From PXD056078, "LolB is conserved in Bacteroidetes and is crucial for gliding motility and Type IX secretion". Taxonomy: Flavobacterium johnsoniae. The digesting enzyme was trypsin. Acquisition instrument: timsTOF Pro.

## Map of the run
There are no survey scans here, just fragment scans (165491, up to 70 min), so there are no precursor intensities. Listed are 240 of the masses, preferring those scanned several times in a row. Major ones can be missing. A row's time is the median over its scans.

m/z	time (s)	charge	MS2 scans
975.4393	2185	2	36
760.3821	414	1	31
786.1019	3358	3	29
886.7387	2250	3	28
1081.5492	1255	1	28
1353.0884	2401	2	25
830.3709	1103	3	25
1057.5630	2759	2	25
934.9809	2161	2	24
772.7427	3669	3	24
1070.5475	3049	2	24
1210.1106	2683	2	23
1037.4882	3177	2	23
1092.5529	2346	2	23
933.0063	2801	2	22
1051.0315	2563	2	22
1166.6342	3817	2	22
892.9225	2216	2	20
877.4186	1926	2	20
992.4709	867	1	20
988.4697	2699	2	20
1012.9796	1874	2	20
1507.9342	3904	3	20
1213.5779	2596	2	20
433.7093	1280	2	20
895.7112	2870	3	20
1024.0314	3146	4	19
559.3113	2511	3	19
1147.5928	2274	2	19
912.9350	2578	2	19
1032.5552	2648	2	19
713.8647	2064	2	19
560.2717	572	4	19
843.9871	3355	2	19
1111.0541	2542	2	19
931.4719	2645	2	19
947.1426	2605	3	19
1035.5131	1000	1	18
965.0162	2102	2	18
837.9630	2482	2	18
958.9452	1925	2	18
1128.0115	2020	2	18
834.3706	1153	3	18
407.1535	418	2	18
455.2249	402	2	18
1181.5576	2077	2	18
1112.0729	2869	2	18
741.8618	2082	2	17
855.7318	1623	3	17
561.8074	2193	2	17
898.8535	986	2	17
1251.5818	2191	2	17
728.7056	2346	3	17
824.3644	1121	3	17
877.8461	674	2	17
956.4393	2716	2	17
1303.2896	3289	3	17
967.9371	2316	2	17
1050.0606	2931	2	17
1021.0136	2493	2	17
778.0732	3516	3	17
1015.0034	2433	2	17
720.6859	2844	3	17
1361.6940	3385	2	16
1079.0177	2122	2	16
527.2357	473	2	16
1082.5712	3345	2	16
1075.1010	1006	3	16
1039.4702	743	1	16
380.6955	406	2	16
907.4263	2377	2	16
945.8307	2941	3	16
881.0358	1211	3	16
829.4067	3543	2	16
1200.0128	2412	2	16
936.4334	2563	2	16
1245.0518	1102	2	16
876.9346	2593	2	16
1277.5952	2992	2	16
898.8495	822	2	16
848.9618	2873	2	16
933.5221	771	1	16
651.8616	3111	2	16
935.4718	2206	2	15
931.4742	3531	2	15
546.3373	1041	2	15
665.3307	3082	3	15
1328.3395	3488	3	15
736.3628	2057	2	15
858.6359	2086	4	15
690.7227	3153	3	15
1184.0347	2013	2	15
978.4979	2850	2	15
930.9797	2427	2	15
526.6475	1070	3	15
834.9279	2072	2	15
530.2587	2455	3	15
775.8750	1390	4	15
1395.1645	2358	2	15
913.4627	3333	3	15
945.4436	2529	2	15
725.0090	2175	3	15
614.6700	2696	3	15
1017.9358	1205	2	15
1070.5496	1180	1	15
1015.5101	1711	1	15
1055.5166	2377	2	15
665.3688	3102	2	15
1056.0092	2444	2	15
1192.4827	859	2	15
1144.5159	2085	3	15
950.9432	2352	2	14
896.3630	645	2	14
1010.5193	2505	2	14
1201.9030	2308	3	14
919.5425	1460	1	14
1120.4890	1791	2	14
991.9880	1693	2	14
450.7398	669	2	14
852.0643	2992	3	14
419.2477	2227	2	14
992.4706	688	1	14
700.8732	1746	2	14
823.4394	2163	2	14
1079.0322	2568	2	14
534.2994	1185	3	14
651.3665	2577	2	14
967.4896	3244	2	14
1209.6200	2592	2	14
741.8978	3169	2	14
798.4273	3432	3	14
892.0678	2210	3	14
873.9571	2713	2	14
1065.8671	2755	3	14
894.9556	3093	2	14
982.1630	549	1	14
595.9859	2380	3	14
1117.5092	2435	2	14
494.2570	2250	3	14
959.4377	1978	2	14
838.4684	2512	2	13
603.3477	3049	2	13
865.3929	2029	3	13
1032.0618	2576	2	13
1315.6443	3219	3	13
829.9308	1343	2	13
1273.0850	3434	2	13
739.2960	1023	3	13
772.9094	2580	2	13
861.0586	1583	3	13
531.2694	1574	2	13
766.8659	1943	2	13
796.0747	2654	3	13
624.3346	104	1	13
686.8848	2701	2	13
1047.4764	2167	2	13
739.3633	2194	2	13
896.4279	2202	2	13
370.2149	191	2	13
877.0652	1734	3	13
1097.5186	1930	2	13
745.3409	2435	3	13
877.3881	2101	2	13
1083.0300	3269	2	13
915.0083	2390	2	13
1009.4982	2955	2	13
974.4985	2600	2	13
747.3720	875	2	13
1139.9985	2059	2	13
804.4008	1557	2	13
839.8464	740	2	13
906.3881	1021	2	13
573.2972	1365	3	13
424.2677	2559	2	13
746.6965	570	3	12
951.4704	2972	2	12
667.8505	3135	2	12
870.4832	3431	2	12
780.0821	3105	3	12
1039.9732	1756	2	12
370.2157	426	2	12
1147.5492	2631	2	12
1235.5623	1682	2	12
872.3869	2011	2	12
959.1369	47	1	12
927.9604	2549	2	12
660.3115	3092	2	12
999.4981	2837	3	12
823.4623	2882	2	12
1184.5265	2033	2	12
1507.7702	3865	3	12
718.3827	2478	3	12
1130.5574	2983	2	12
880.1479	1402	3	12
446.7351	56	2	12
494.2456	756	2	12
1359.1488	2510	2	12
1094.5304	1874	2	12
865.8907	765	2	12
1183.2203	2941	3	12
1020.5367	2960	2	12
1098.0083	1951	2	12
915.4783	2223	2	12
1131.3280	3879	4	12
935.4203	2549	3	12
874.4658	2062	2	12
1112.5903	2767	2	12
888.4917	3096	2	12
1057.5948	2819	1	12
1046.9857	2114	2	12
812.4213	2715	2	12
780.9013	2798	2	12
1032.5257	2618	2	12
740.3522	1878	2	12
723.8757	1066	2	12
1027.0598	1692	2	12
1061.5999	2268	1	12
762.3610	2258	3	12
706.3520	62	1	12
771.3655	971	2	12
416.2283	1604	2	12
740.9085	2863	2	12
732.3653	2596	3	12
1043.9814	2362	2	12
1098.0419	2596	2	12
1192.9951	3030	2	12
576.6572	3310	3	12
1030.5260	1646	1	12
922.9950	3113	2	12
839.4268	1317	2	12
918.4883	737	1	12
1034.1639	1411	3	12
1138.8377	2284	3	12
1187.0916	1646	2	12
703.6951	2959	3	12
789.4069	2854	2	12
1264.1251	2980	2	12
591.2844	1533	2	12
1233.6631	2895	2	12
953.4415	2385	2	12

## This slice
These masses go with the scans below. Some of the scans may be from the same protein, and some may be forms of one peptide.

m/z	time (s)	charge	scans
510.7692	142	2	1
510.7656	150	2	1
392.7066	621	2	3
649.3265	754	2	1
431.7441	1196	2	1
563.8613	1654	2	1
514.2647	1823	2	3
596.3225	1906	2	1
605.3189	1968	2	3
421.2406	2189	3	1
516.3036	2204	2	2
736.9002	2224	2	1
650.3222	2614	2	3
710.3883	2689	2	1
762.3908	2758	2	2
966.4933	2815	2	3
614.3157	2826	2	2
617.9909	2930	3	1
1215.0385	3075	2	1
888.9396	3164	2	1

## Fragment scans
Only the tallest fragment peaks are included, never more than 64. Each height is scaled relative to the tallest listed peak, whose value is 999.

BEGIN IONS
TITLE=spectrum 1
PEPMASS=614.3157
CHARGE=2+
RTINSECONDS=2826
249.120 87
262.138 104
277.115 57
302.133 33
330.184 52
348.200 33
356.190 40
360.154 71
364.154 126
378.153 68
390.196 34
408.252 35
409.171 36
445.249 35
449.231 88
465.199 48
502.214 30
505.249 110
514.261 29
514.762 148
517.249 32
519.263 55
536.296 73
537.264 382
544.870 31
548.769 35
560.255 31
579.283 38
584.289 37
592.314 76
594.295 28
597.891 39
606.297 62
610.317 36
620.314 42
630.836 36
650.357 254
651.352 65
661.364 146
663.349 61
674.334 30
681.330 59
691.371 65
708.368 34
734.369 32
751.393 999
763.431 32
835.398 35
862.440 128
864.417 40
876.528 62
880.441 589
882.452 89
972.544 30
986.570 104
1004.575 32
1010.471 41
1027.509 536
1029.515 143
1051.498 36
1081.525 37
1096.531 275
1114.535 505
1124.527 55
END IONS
Ranking:
1. LSFETLFQDK - very strong
Source protein: D-3-phosphoglycerate dehydrogenase (SAMN05444388_10830, A0A1M5R7Q5)
Assignments: 262.138 = y2 | 330.184 = b3-H2O | 390.196 = y3 | 465.199 = int SFET | 505.249 = y8-H2O 2+ | 514.261 = y8 2+ | 519.263 = y4-H2O | 537.264 = y4 | 548.769 = y9-H2O 2+ | 650.357 = y5 | 691.371 = b6 | 734.369 = y6-NH3 | 751.393 = y6 | 862.440 = y7-H2O | 880.441 = y7 | 1010.471 = y8-NH3 | 1027.509 = y8 | 1081.525 = b9 | 1096.531 = y9-H2O | 1114.535 = y9

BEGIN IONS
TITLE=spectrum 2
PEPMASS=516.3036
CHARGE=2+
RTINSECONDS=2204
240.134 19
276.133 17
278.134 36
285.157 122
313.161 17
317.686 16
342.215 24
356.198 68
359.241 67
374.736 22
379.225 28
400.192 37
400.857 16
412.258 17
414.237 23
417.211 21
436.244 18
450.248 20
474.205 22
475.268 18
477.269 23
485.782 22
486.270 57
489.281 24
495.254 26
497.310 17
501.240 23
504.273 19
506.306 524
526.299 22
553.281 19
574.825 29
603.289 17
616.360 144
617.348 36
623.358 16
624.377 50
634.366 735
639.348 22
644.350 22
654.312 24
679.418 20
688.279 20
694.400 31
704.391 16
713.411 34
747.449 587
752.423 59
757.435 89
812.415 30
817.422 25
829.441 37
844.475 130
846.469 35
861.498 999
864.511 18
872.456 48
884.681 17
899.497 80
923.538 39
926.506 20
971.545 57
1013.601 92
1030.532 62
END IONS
Ranking:
1. AVNLQFIAR - very strong
Source protein: D-3-phosphoglycerate dehydrogenase (SAMN05444388_10830, A0A1M5R7Q5)
Assignments: 276.133 = int QF | 285.157 = b3 | 317.686 = y5 2+ | 342.215 = y3-NH3 | 359.241 = y3 | 489.281 = y4-NH3 | 506.306 = y4 | 526.299 = b5 | 617.348 = y5-NH3 | 634.366 = y5 | 747.449 = y6 | 844.475 = y7-NH3 | 861.498 = y7

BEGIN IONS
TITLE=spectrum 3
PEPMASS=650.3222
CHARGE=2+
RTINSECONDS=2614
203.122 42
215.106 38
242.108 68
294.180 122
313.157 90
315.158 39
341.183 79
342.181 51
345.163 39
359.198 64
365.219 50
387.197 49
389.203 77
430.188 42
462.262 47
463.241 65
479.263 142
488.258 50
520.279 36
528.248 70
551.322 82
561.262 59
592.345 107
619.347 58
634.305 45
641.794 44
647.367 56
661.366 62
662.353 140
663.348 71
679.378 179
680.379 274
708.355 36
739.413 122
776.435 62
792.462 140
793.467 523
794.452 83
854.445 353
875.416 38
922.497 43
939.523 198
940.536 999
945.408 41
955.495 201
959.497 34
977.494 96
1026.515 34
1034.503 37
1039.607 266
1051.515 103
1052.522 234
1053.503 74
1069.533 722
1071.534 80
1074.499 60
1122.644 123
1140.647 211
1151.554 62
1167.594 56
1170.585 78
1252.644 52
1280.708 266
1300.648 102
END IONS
Ranking:
1. MVNTDFINAFK - very strong
Source protein: D-3-phosphoglycerate dehydrogenase (SAMN05444388_10830, A0A1M5R7Q5)
Assignments: 203.122 = a2 | 294.180 = y2 | 345.163 = b3 | 365.219 = y3 | 479.263 = y4 | 592.345 = y5 | 739.413 = y6 | 854.445 = y7 | 955.495 = y8 | 1051.515 = y9-H2O | 1052.522 = y9-NH3 | 1069.533 = y9
Apparently also in the isolation window: SATVFLQSVAFK, 2+, precursor 649.36. Ions: 551.322 = y5 | 619.347 = b6 | 679.378 = y6 | 792.462 = y7

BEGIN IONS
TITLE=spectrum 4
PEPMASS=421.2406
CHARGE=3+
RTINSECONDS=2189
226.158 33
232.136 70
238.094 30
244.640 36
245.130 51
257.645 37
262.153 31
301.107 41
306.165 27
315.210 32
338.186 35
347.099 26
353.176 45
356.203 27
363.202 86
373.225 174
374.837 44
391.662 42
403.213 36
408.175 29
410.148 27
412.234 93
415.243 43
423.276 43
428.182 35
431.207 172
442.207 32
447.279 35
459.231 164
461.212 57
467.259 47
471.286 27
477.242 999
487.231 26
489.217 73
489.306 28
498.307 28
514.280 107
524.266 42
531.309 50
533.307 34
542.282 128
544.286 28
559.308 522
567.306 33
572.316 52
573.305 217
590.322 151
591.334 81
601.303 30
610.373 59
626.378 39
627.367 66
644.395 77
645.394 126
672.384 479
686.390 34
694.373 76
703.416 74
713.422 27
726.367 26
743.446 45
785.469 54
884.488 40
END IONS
Ranking:
1. KPFWIINTSR - very strong
Source protein: D-3-phosphoglycerate dehydrogenase (SAMN05444388_10830, A0A1M5R7Q5)
Assignments: 226.158 = b2 | 245.130 = int PF | 262.153 = y2 | 356.203 = b3-NH3 | 363.202 = y3 | 373.225 = b3 | 415.243 = precursor-H2O 3+ | 431.207 = int PFW | 459.231 = y4-H2O | 477.242 = y4 | 531.309 = a4 | 542.282 = b4-NH3 | 559.308 = b4 | 567.306 = y9 2+ | 572.316 = y5-H2O | 573.305 = y5-NH3 | 590.322 = y5 | 644.395 = a5 | 672.384 = b5 | 686.390 = y6-NH3 | 703.416 = y6 | 785.469 = b6

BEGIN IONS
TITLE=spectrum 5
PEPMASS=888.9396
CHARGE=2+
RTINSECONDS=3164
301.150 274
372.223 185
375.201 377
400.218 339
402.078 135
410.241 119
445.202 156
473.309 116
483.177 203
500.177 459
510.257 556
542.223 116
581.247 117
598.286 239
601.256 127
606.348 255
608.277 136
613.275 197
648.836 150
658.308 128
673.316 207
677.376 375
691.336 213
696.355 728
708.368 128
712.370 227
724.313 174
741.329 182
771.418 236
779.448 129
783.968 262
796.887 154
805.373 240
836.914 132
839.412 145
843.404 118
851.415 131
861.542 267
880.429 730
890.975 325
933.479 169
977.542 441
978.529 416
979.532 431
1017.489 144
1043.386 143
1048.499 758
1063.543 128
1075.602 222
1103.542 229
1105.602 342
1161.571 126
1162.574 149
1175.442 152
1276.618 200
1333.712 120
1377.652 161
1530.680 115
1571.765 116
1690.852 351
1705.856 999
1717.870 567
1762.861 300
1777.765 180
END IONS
Ranking:
1. SVNVTDIDFIYSEFK - very strong
Source protein: Two component transcriptional regulator, LytTR family (SAMN05444388_104357, A0A1M6UKU0)
Assignments: 301.150 = b3 | 372.223 = a4 | 400.218 = b4 | 510.257 = y4 | 598.286 = b6-H2O | 673.316 = y5 | 836.914 = y14-NH3 2+ | 880.429 = precursor-NH3 2+ | 933.479 = y7 | 1048.499 = y8 | 1161.571 = y9 | 1162.574 = y9 isotope | 1276.618 = y10 | 1377.652 = y11

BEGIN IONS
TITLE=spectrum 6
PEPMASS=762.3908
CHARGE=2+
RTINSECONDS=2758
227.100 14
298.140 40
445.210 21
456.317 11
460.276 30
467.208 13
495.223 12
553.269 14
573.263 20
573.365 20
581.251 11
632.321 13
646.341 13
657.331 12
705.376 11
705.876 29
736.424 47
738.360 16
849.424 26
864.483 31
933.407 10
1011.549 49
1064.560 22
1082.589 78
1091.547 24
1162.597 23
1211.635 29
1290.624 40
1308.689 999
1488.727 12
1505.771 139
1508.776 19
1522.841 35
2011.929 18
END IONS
Ranking:
1. NTPEAFQYLLEAK - very strong
Source protein: D-3-phosphoglycerate dehydrogenase (SAMN05444388_10830, A0A1M5R7Q5)
Assignments: 298.140 = int PEA | 445.210 = int PEAF | 460.276 = y4 | 495.223 = b5-H2O | 573.263 = int PEAFQ | 573.365 = y5 | 646.341 = y11-NH3 2+ | 705.376 = y12 2+ | 736.424 = y6 | 864.483 = y7 | 933.407 = b8-H2O | 1011.549 = y8 | 1064.560 = y9-H2O | 1082.589 = y9 | 1211.635 = y10 | 1308.689 = y11

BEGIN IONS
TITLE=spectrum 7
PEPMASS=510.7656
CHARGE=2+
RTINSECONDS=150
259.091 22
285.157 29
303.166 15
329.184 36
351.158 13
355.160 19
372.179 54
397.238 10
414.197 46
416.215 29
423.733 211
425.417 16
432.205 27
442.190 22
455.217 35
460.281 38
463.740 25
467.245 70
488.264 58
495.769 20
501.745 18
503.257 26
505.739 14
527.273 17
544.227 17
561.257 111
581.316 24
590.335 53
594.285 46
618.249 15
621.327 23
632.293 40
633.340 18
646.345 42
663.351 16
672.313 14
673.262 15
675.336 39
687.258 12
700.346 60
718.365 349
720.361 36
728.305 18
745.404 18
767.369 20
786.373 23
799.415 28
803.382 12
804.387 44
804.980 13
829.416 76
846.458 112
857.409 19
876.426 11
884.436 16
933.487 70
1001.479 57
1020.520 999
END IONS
Ranking:
1. SSKEEIEAK - very strong
Source protein: D-3-phosphoglycerate dehydrogenase (SAMN05444388_10830, A0A1M5R7Q5)
Assignments: 285.157 = b3-H2O | 303.166 = b3 | 329.184 = y3-H2O | 372.179 = int EEI | 414.197 = b4-H2O | 423.733 = y7 2+ | 432.205 = b4 | 460.281 = y4 | 467.245 = y8 2+ | 544.227 = b5-NH3 | 561.257 = b5 | 700.346 = y6-H2O | 718.365 = y6 | 803.382 = b7 | 829.416 = y7-NH3 | 846.458 = y7 | 933.487 = y8 | 1020.520 = precursor

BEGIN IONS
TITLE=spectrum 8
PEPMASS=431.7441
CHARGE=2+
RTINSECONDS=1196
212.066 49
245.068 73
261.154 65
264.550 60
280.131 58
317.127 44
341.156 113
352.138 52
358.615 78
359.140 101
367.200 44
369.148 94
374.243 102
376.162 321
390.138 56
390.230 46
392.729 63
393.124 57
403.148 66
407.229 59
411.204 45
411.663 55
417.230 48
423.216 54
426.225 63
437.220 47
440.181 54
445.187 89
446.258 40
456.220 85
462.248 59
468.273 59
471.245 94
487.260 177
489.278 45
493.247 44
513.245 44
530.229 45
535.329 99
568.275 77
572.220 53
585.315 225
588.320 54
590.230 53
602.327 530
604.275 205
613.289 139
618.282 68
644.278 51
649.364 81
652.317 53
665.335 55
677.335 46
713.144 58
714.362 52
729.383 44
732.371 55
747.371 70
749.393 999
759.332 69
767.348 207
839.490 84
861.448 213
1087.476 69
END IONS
Ranking:
1. LFNNLNK - weak
2. IFNNINK - very weak
The sequence fits with Ile and with Leu.
Source protein: a variant or close relative of D-3-phosphoglycerate dehydrogenase (SAMN05444388_10830, A0A1M5R7Q5)
Assignments for the leading candidate: 261.154 = y2 | 374.243 = y3 | 376.162 = int FNN | 456.220 = int NNLN | 602.327 = b5 | 732.371 = y6-NH3 | 749.393 = y6

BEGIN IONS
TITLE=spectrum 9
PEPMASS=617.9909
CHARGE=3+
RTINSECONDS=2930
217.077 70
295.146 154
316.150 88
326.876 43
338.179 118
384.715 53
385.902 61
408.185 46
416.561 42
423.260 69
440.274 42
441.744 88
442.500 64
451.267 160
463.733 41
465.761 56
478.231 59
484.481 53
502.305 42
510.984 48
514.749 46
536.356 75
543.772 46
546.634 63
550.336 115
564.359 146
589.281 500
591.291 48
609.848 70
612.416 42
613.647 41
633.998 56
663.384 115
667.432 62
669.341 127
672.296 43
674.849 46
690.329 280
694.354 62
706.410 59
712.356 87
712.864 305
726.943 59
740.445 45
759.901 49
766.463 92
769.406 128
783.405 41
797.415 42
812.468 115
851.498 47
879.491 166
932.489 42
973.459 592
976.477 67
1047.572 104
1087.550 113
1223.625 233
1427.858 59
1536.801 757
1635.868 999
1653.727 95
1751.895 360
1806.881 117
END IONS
Ranking:
1. TDVLSLHLPWTPETDK - very strong
Source protein: D-3-phosphoglycerate dehydrogenase (SAMN05444388_10830, A0A1M5R7Q5)
Assignments: 295.146 = y5 2+ | 316.150 = b3 | 338.179 = int SLH | 451.267 = int LSLH | 478.231 = y8-H2O 2+ | 543.772 = y9 2+ | 589.281 = y5 | 690.329 = y6 | 712.356 = y12 2+ | 759.901 = y13-H2O 2+ | 851.498 = a8 | 879.491 = b8 | 973.459 = y8 | 1536.801 = y13 | 1635.868 = y14

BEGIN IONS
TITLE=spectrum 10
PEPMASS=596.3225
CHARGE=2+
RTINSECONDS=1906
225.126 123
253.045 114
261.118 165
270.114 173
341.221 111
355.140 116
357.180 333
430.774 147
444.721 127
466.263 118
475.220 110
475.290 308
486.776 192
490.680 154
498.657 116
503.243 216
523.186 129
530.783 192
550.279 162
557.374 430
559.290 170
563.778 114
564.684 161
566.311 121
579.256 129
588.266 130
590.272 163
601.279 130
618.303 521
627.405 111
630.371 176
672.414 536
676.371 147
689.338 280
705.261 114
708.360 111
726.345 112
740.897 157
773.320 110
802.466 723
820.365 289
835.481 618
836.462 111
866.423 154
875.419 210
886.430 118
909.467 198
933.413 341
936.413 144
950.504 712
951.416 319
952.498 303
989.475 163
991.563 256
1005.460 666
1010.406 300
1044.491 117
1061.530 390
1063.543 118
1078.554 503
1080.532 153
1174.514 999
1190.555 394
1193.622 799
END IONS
Ranking:
1. IQDYN[+0.9840]GIVIR - very strong
Source protein: D-3-phosphoglycerate dehydrogenase (SAMN05444388_10830, A0A1M5R7Q5)
Assignments: 225.126 = b2-NH3 | 357.180 = b3 | 530.783 = y9-H2O 2+ | 557.374 = y5 | 672.414 = y6 | 835.481 = y7 | 886.430 = b8-H2O | 950.504 = y8 | 1061.530 = y9-NH3 | 1078.554 = y9

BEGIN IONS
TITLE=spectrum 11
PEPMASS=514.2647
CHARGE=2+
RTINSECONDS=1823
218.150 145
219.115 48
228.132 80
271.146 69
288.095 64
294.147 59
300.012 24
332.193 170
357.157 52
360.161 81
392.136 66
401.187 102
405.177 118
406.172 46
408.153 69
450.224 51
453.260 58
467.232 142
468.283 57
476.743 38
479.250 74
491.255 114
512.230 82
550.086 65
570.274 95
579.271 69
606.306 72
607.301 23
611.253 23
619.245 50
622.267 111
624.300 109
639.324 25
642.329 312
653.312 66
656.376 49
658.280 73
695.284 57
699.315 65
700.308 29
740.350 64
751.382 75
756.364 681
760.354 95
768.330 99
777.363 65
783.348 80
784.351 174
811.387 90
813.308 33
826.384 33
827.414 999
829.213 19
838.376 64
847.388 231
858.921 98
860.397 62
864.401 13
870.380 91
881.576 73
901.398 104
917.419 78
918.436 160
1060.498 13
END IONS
Ranking:
1. SIANYFNAK - very strong
Source protein: Two component transcriptional regulator, LytTR family (SAMN05444388_104357, A0A1M6UKU0)
Assignments: 218.150 = y2 | 332.193 = y3 | 642.329 = y5 | 756.364 = y6 | 827.414 = y7 | 864.401 = b8-NH3

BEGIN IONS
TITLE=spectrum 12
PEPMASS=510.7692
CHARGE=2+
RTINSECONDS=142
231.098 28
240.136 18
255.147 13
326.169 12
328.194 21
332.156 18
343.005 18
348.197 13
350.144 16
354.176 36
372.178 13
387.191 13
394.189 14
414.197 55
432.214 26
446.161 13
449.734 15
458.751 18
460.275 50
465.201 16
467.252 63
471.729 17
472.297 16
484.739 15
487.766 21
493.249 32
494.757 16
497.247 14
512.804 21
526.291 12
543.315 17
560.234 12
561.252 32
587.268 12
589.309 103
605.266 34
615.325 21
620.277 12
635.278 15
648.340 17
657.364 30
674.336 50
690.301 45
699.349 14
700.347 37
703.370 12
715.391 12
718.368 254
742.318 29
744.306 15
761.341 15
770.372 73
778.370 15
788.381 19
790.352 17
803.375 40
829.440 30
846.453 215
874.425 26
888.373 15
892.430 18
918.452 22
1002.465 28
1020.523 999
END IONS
Same precursor as scan 7 and at about the same time. Recurring here: scan 7's b4, b5, b7, y4, y6, y7 and y8 2+.
Ranking:
1. SSKEEIEAK - strong
Source protein: D-3-phosphoglycerate dehydrogenase (SAMN05444388_10830, A0A1M5R7Q5)
Assignments: 372.178 = int EEI | 387.191 = int KEE | 414.197 = b4-H2O | 432.214 = b4 | 460.275 = y4 | 467.252 = y8 2+ | 561.252 = b5 | 589.309 = y5 | 674.336 = b6 | 700.347 = y6-H2O | 718.368 = y6 | 803.375 = b7 | 829.440 = y7-NH3 | 846.453 = y7 | 874.425 = b8 | 1020.523 = precursor

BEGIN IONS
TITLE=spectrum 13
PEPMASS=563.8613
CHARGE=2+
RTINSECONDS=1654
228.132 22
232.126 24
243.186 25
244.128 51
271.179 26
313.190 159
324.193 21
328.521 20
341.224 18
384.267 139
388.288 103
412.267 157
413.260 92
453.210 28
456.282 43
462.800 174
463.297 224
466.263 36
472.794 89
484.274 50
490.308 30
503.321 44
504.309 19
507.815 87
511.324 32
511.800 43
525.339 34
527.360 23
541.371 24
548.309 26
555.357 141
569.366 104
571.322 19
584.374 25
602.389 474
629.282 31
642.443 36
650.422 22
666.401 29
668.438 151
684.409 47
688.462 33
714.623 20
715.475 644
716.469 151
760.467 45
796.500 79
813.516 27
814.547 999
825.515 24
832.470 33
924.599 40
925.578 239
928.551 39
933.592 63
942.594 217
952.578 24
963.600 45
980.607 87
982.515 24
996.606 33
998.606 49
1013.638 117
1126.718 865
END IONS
Ranking:
1. LAQVIVDKIK - very strong
Source protein: D-3-phosphoglycerate dehydrogenase (SAMN05444388_10830, A0A1M5R7Q5)
Assignments: 244.128 = int DK | 313.190 = b3 | 388.288 = y3 | 456.282 = int IVDK | 462.800 = y8-H2O 2+ | 463.297 = y8-NH3 2+ | 503.321 = y4 | 525.339 = b5 | 555.357 = precursor-NH3 2+ | 584.374 = y5-H2O | 602.389 = y5 | 715.475 = y6 | 814.547 = y7 | 924.599 = y8-H2O | 925.578 = y8-NH3 | 942.594 = y8 | 963.600 = b9-NH3 | 980.607 = b9 | 996.606 = y9-NH3 | 1013.638 = y9 | 1126.718 = precursor

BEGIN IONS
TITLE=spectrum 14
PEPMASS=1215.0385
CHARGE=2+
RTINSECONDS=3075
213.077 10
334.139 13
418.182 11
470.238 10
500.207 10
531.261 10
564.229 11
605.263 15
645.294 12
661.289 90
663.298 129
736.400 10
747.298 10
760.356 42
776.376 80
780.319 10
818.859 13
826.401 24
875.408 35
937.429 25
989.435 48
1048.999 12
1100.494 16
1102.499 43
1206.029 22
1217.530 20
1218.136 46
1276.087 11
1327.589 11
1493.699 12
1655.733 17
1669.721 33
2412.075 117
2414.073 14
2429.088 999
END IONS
Ranking:
1. GFETEVLC[+57.0215]YDILDNVGDENAR - strong
Source protein: D-3-phosphoglycerate dehydrogenase (SAMN05444388_10830, A0A1M5R7Q5)
Assignments: 334.139 = b3 | 564.229 = b5 | 645.294 = b6-H2O | 661.289 = y6 | 663.298 = b6 | 760.356 = y7 | 776.376 = b7 | 818.859 = y14-NH3 2+ | 989.435 = y9 | 1102.499 = y10 | 1206.029 = precursor-H2O 2+ | 1327.589 = b11 | 1493.699 = y13 | 1669.721 = b14 | 2429.088 = precursor

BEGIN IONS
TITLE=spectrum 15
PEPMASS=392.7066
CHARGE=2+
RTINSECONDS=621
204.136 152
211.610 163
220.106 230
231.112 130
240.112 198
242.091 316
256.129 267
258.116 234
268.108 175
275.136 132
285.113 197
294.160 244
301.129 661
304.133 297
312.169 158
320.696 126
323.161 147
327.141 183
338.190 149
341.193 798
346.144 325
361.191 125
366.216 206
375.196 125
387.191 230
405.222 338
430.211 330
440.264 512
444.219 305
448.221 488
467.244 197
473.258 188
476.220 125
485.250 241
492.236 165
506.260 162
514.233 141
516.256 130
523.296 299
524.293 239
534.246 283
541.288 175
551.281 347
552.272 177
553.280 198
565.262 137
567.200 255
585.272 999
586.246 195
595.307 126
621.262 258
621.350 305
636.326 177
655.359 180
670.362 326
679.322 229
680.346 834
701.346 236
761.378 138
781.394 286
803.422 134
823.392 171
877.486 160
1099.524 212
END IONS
Ranking: unassigned

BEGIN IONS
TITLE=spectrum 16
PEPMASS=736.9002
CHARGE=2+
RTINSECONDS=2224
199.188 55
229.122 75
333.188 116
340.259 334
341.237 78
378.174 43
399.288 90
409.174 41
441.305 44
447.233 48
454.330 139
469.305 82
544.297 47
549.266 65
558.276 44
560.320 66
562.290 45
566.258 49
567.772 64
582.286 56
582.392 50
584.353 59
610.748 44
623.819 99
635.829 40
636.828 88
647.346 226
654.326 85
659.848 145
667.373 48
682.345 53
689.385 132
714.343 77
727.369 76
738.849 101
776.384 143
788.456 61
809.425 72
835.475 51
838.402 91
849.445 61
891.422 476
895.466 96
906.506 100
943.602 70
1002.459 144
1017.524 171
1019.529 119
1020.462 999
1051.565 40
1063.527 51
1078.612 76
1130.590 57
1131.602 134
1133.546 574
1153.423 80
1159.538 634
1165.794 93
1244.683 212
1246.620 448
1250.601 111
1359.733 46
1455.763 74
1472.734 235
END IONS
Ranking:
1. ILIIEDESINASR - very strong
Source protein: Two component transcriptional regulator, LytTR family (SAMN05444388_104357, A0A1M6UKU0)
Assignments: 333.188 = y3 | 340.259 = b3 | 447.233 = y4 | 469.305 = int LIIE | 558.276 = y10-H2O 2+ | 560.320 = y5 | 582.392 = b5 | 623.819 = y11 2+ | 647.346 = y6 | 776.384 = y7 | 891.422 = y8 | 895.466 = b8-H2O | 1002.459 = y9-H2O | 1020.462 = y9 | 1133.546 = y10 | 1246.620 = y11 | 1359.733 = y12

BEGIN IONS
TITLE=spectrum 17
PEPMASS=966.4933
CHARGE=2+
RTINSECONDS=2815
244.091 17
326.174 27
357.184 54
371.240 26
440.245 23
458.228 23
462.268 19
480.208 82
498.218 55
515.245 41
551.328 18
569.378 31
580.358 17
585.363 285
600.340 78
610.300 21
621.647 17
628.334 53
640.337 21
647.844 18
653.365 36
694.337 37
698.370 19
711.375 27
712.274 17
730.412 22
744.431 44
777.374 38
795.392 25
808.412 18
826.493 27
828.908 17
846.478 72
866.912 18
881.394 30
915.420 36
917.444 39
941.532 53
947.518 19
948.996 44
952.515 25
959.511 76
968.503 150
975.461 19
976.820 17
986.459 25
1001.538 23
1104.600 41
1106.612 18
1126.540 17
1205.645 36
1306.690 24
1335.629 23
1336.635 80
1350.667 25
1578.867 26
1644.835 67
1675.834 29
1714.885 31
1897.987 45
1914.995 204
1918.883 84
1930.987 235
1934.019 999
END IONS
Ranking:
1. ISSPVIFTTAYDEYAVR - strong
Source protein: Two component transcriptional regulator, LytTR family (SAMN05444388_104357, A0A1M6UKU0)
Assignments: 744.431 = b7 | 915.420 = y7 | 986.459 = y8 | 1335.629 = y11 | 1644.835 = y14

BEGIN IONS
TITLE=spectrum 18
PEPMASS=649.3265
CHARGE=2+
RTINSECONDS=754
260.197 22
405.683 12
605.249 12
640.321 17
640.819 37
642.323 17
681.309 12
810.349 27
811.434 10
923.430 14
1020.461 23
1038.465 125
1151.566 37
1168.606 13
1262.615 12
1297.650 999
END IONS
Ranking:
1. ESNRGHELDLK - very strong
Source protein: D-3-phosphoglycerate dehydrogenase (SAMN05444388_10830, A0A1M5R7Q5)
Assignments: 260.197 = y2 | 405.683 = b7 2+ | 640.321 = precursor-H2O 2+ | 640.819 = precursor-NH3 2+ | 681.309 = b6 | 810.349 = b7 | 811.434 = y7 | 923.430 = b8 | 1020.461 = b9-H2O | 1038.465 = b9 | 1151.566 = b10 | 1168.606 = y10 | 1297.650 = precursor

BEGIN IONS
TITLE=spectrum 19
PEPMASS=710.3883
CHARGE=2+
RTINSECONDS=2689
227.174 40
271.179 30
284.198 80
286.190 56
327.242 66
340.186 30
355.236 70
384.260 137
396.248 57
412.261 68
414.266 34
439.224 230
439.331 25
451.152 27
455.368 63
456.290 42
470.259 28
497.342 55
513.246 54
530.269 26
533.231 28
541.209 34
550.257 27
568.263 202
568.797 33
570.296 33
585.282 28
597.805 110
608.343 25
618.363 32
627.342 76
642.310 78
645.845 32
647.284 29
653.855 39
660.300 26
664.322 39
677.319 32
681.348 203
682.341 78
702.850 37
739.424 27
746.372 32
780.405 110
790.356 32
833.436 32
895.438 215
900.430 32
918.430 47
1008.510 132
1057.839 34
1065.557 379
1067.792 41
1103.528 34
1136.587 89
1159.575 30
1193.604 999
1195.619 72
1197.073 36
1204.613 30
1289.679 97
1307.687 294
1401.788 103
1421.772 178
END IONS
Ranking:
1. ILGAGLDVLEYEK - very strong
Source protein: D-3-phosphoglycerate dehydrogenase (SAMN05444388_10830, A0A1M5R7Q5)
Assignments: 227.174 = b2 | 284.198 = b3 | 327.242 = a4 | 355.236 = b4 | 384.260 = a5 | 412.261 = b5 | 439.224 = y3 | 550.257 = y4-H2O | 568.263 = y4 | 568.797 = y10 2+ | 653.855 = y12 2+ | 664.322 = y5-NH3 | 681.348 = y5 | 739.424 = b8 | 780.405 = y6 | 895.438 = y7 | 1008.510 = y8 | 1065.557 = y9 | 1136.587 = y10 | 1193.604 = y11 | 1289.679 = y12-NH3

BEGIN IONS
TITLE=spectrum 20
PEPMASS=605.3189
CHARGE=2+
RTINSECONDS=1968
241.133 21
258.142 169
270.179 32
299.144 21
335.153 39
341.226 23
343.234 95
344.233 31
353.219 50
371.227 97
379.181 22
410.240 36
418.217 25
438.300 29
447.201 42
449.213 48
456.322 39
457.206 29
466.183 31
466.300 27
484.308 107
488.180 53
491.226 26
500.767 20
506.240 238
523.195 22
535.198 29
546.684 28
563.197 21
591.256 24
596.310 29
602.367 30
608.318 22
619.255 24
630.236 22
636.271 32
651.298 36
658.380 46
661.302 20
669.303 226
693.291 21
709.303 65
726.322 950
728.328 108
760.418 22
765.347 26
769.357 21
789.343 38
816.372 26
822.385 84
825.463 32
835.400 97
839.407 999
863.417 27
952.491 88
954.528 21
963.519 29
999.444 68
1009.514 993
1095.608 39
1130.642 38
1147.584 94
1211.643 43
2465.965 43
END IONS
Ranking:
1. TVGIIGYGNMGK - very strong
Source protein: D-3-phosphoglycerate dehydrogenase (SAMN05444388_10830, A0A1M5R7Q5)
Assignments: 258.142 = b3 | 270.179 = int VGI | 335.153 = y6 2+ | 343.234 = a4 | 353.219 = b4-H2O | 371.227 = b4 | 449.213 = y4 | 466.300 = b5-H2O | 484.308 = b5 | 506.240 = y5 | 596.310 = precursor-H2O 2+ | 669.303 = y6 | 709.303 = y7-NH3 | 726.322 = y7 | 822.385 = y8-NH3 | 839.407 = y8 | 952.491 = y9 | 1009.514 = y10

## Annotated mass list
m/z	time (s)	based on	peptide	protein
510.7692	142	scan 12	SSKEEIEAK	D-3-phosphoglycerate dehydrogenase (A0A1M5R7Q5)
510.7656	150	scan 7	SSKEEIEAK	D-3-phosphoglycerate dehydrogenase (A0A1M5R7Q5)
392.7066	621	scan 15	not assigned	-
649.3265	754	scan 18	ESNRGHELDLK	D-3-phosphoglycerate dehydrogenase (A0A1M5R7Q5)
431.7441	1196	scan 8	LFNNLNK (I or L uncertain)	a variant or close relative of D-3-phosphoglycerate dehydrogenase (A0A1M5R7Q5)
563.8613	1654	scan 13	LAQVIVDKIK	D-3-phosphoglycerate dehydrogenase (A0A1M5R7Q5)
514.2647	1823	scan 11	SIANYFNAK	Two component transcriptional regulator, LytTR family (A0A1M6UKU0)
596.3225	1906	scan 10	IQDYN[+0.9840]GIVIR	D-3-phosphoglycerate dehydrogenase (A0A1M5R7Q5)
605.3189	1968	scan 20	TVGIIGYGNMGK	D-3-phosphoglycerate dehydrogenase (A0A1M5R7Q5)
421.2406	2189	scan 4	KPFWIINTSR	D-3-phosphoglycerate dehydrogenase (A0A1M5R7Q5)
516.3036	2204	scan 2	AVNLQFIAR	D-3-phosphoglycerate dehydrogenase (A0A1M5R7Q5)
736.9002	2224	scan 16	ILIIEDESINASR	Two component transcriptional regulator, LytTR family (A0A1M6UKU0)
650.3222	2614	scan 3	MVNTDFINAFK	D-3-phosphoglycerate dehydrogenase (A0A1M5R7Q5)
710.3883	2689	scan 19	ILGAGLDVLEYEK	D-3-phosphoglycerate dehydrogenase (A0A1M5R7Q5)
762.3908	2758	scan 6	NTPEAFQYLLEAK	D-3-phosphoglycerate dehydrogenase (A0A1M5R7Q5)
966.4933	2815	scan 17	ISSPVIFTTAYDEYAVR	Two component transcriptional regulator, LytTR family (A0A1M6UKU0)
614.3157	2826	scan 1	LSFETLFQDK	D-3-phosphoglycerate dehydrogenase (A0A1M5R7Q5)
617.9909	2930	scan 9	TDVLSLHLPWTPETDK	D-3-phosphoglycerate dehydrogenase (A0A1M5R7Q5)
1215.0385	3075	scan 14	GFETEVLC[+57.0215]YDILDNVGDENAR	D-3-phosphoglycerate dehydrogenase (A0A1M5R7Q5)
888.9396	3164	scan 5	SVNVTDIDFIYSEFK	Two component transcriptional regulator, LytTR family (A0A1M6UKU0)

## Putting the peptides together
- Scans 1, 2, 3, 4, 6, 7, 8, 9, 10, 12, 13, 14, 18, 19 and 20: 14 peptides of D-3-phosphoglycerate dehydrogenase (SAMN05444388_10830, A0A1M5R7Q5) or of its close relatives.
- Scans 5, 11, 16 and 17: 4 peptides of Two component transcriptional regulator, LytTR family (SAMN05444388_104357, A0A1M6UKU0). These scans cover residues 3-15, 72-88, 153-167 and 213-221 of its 250 residues.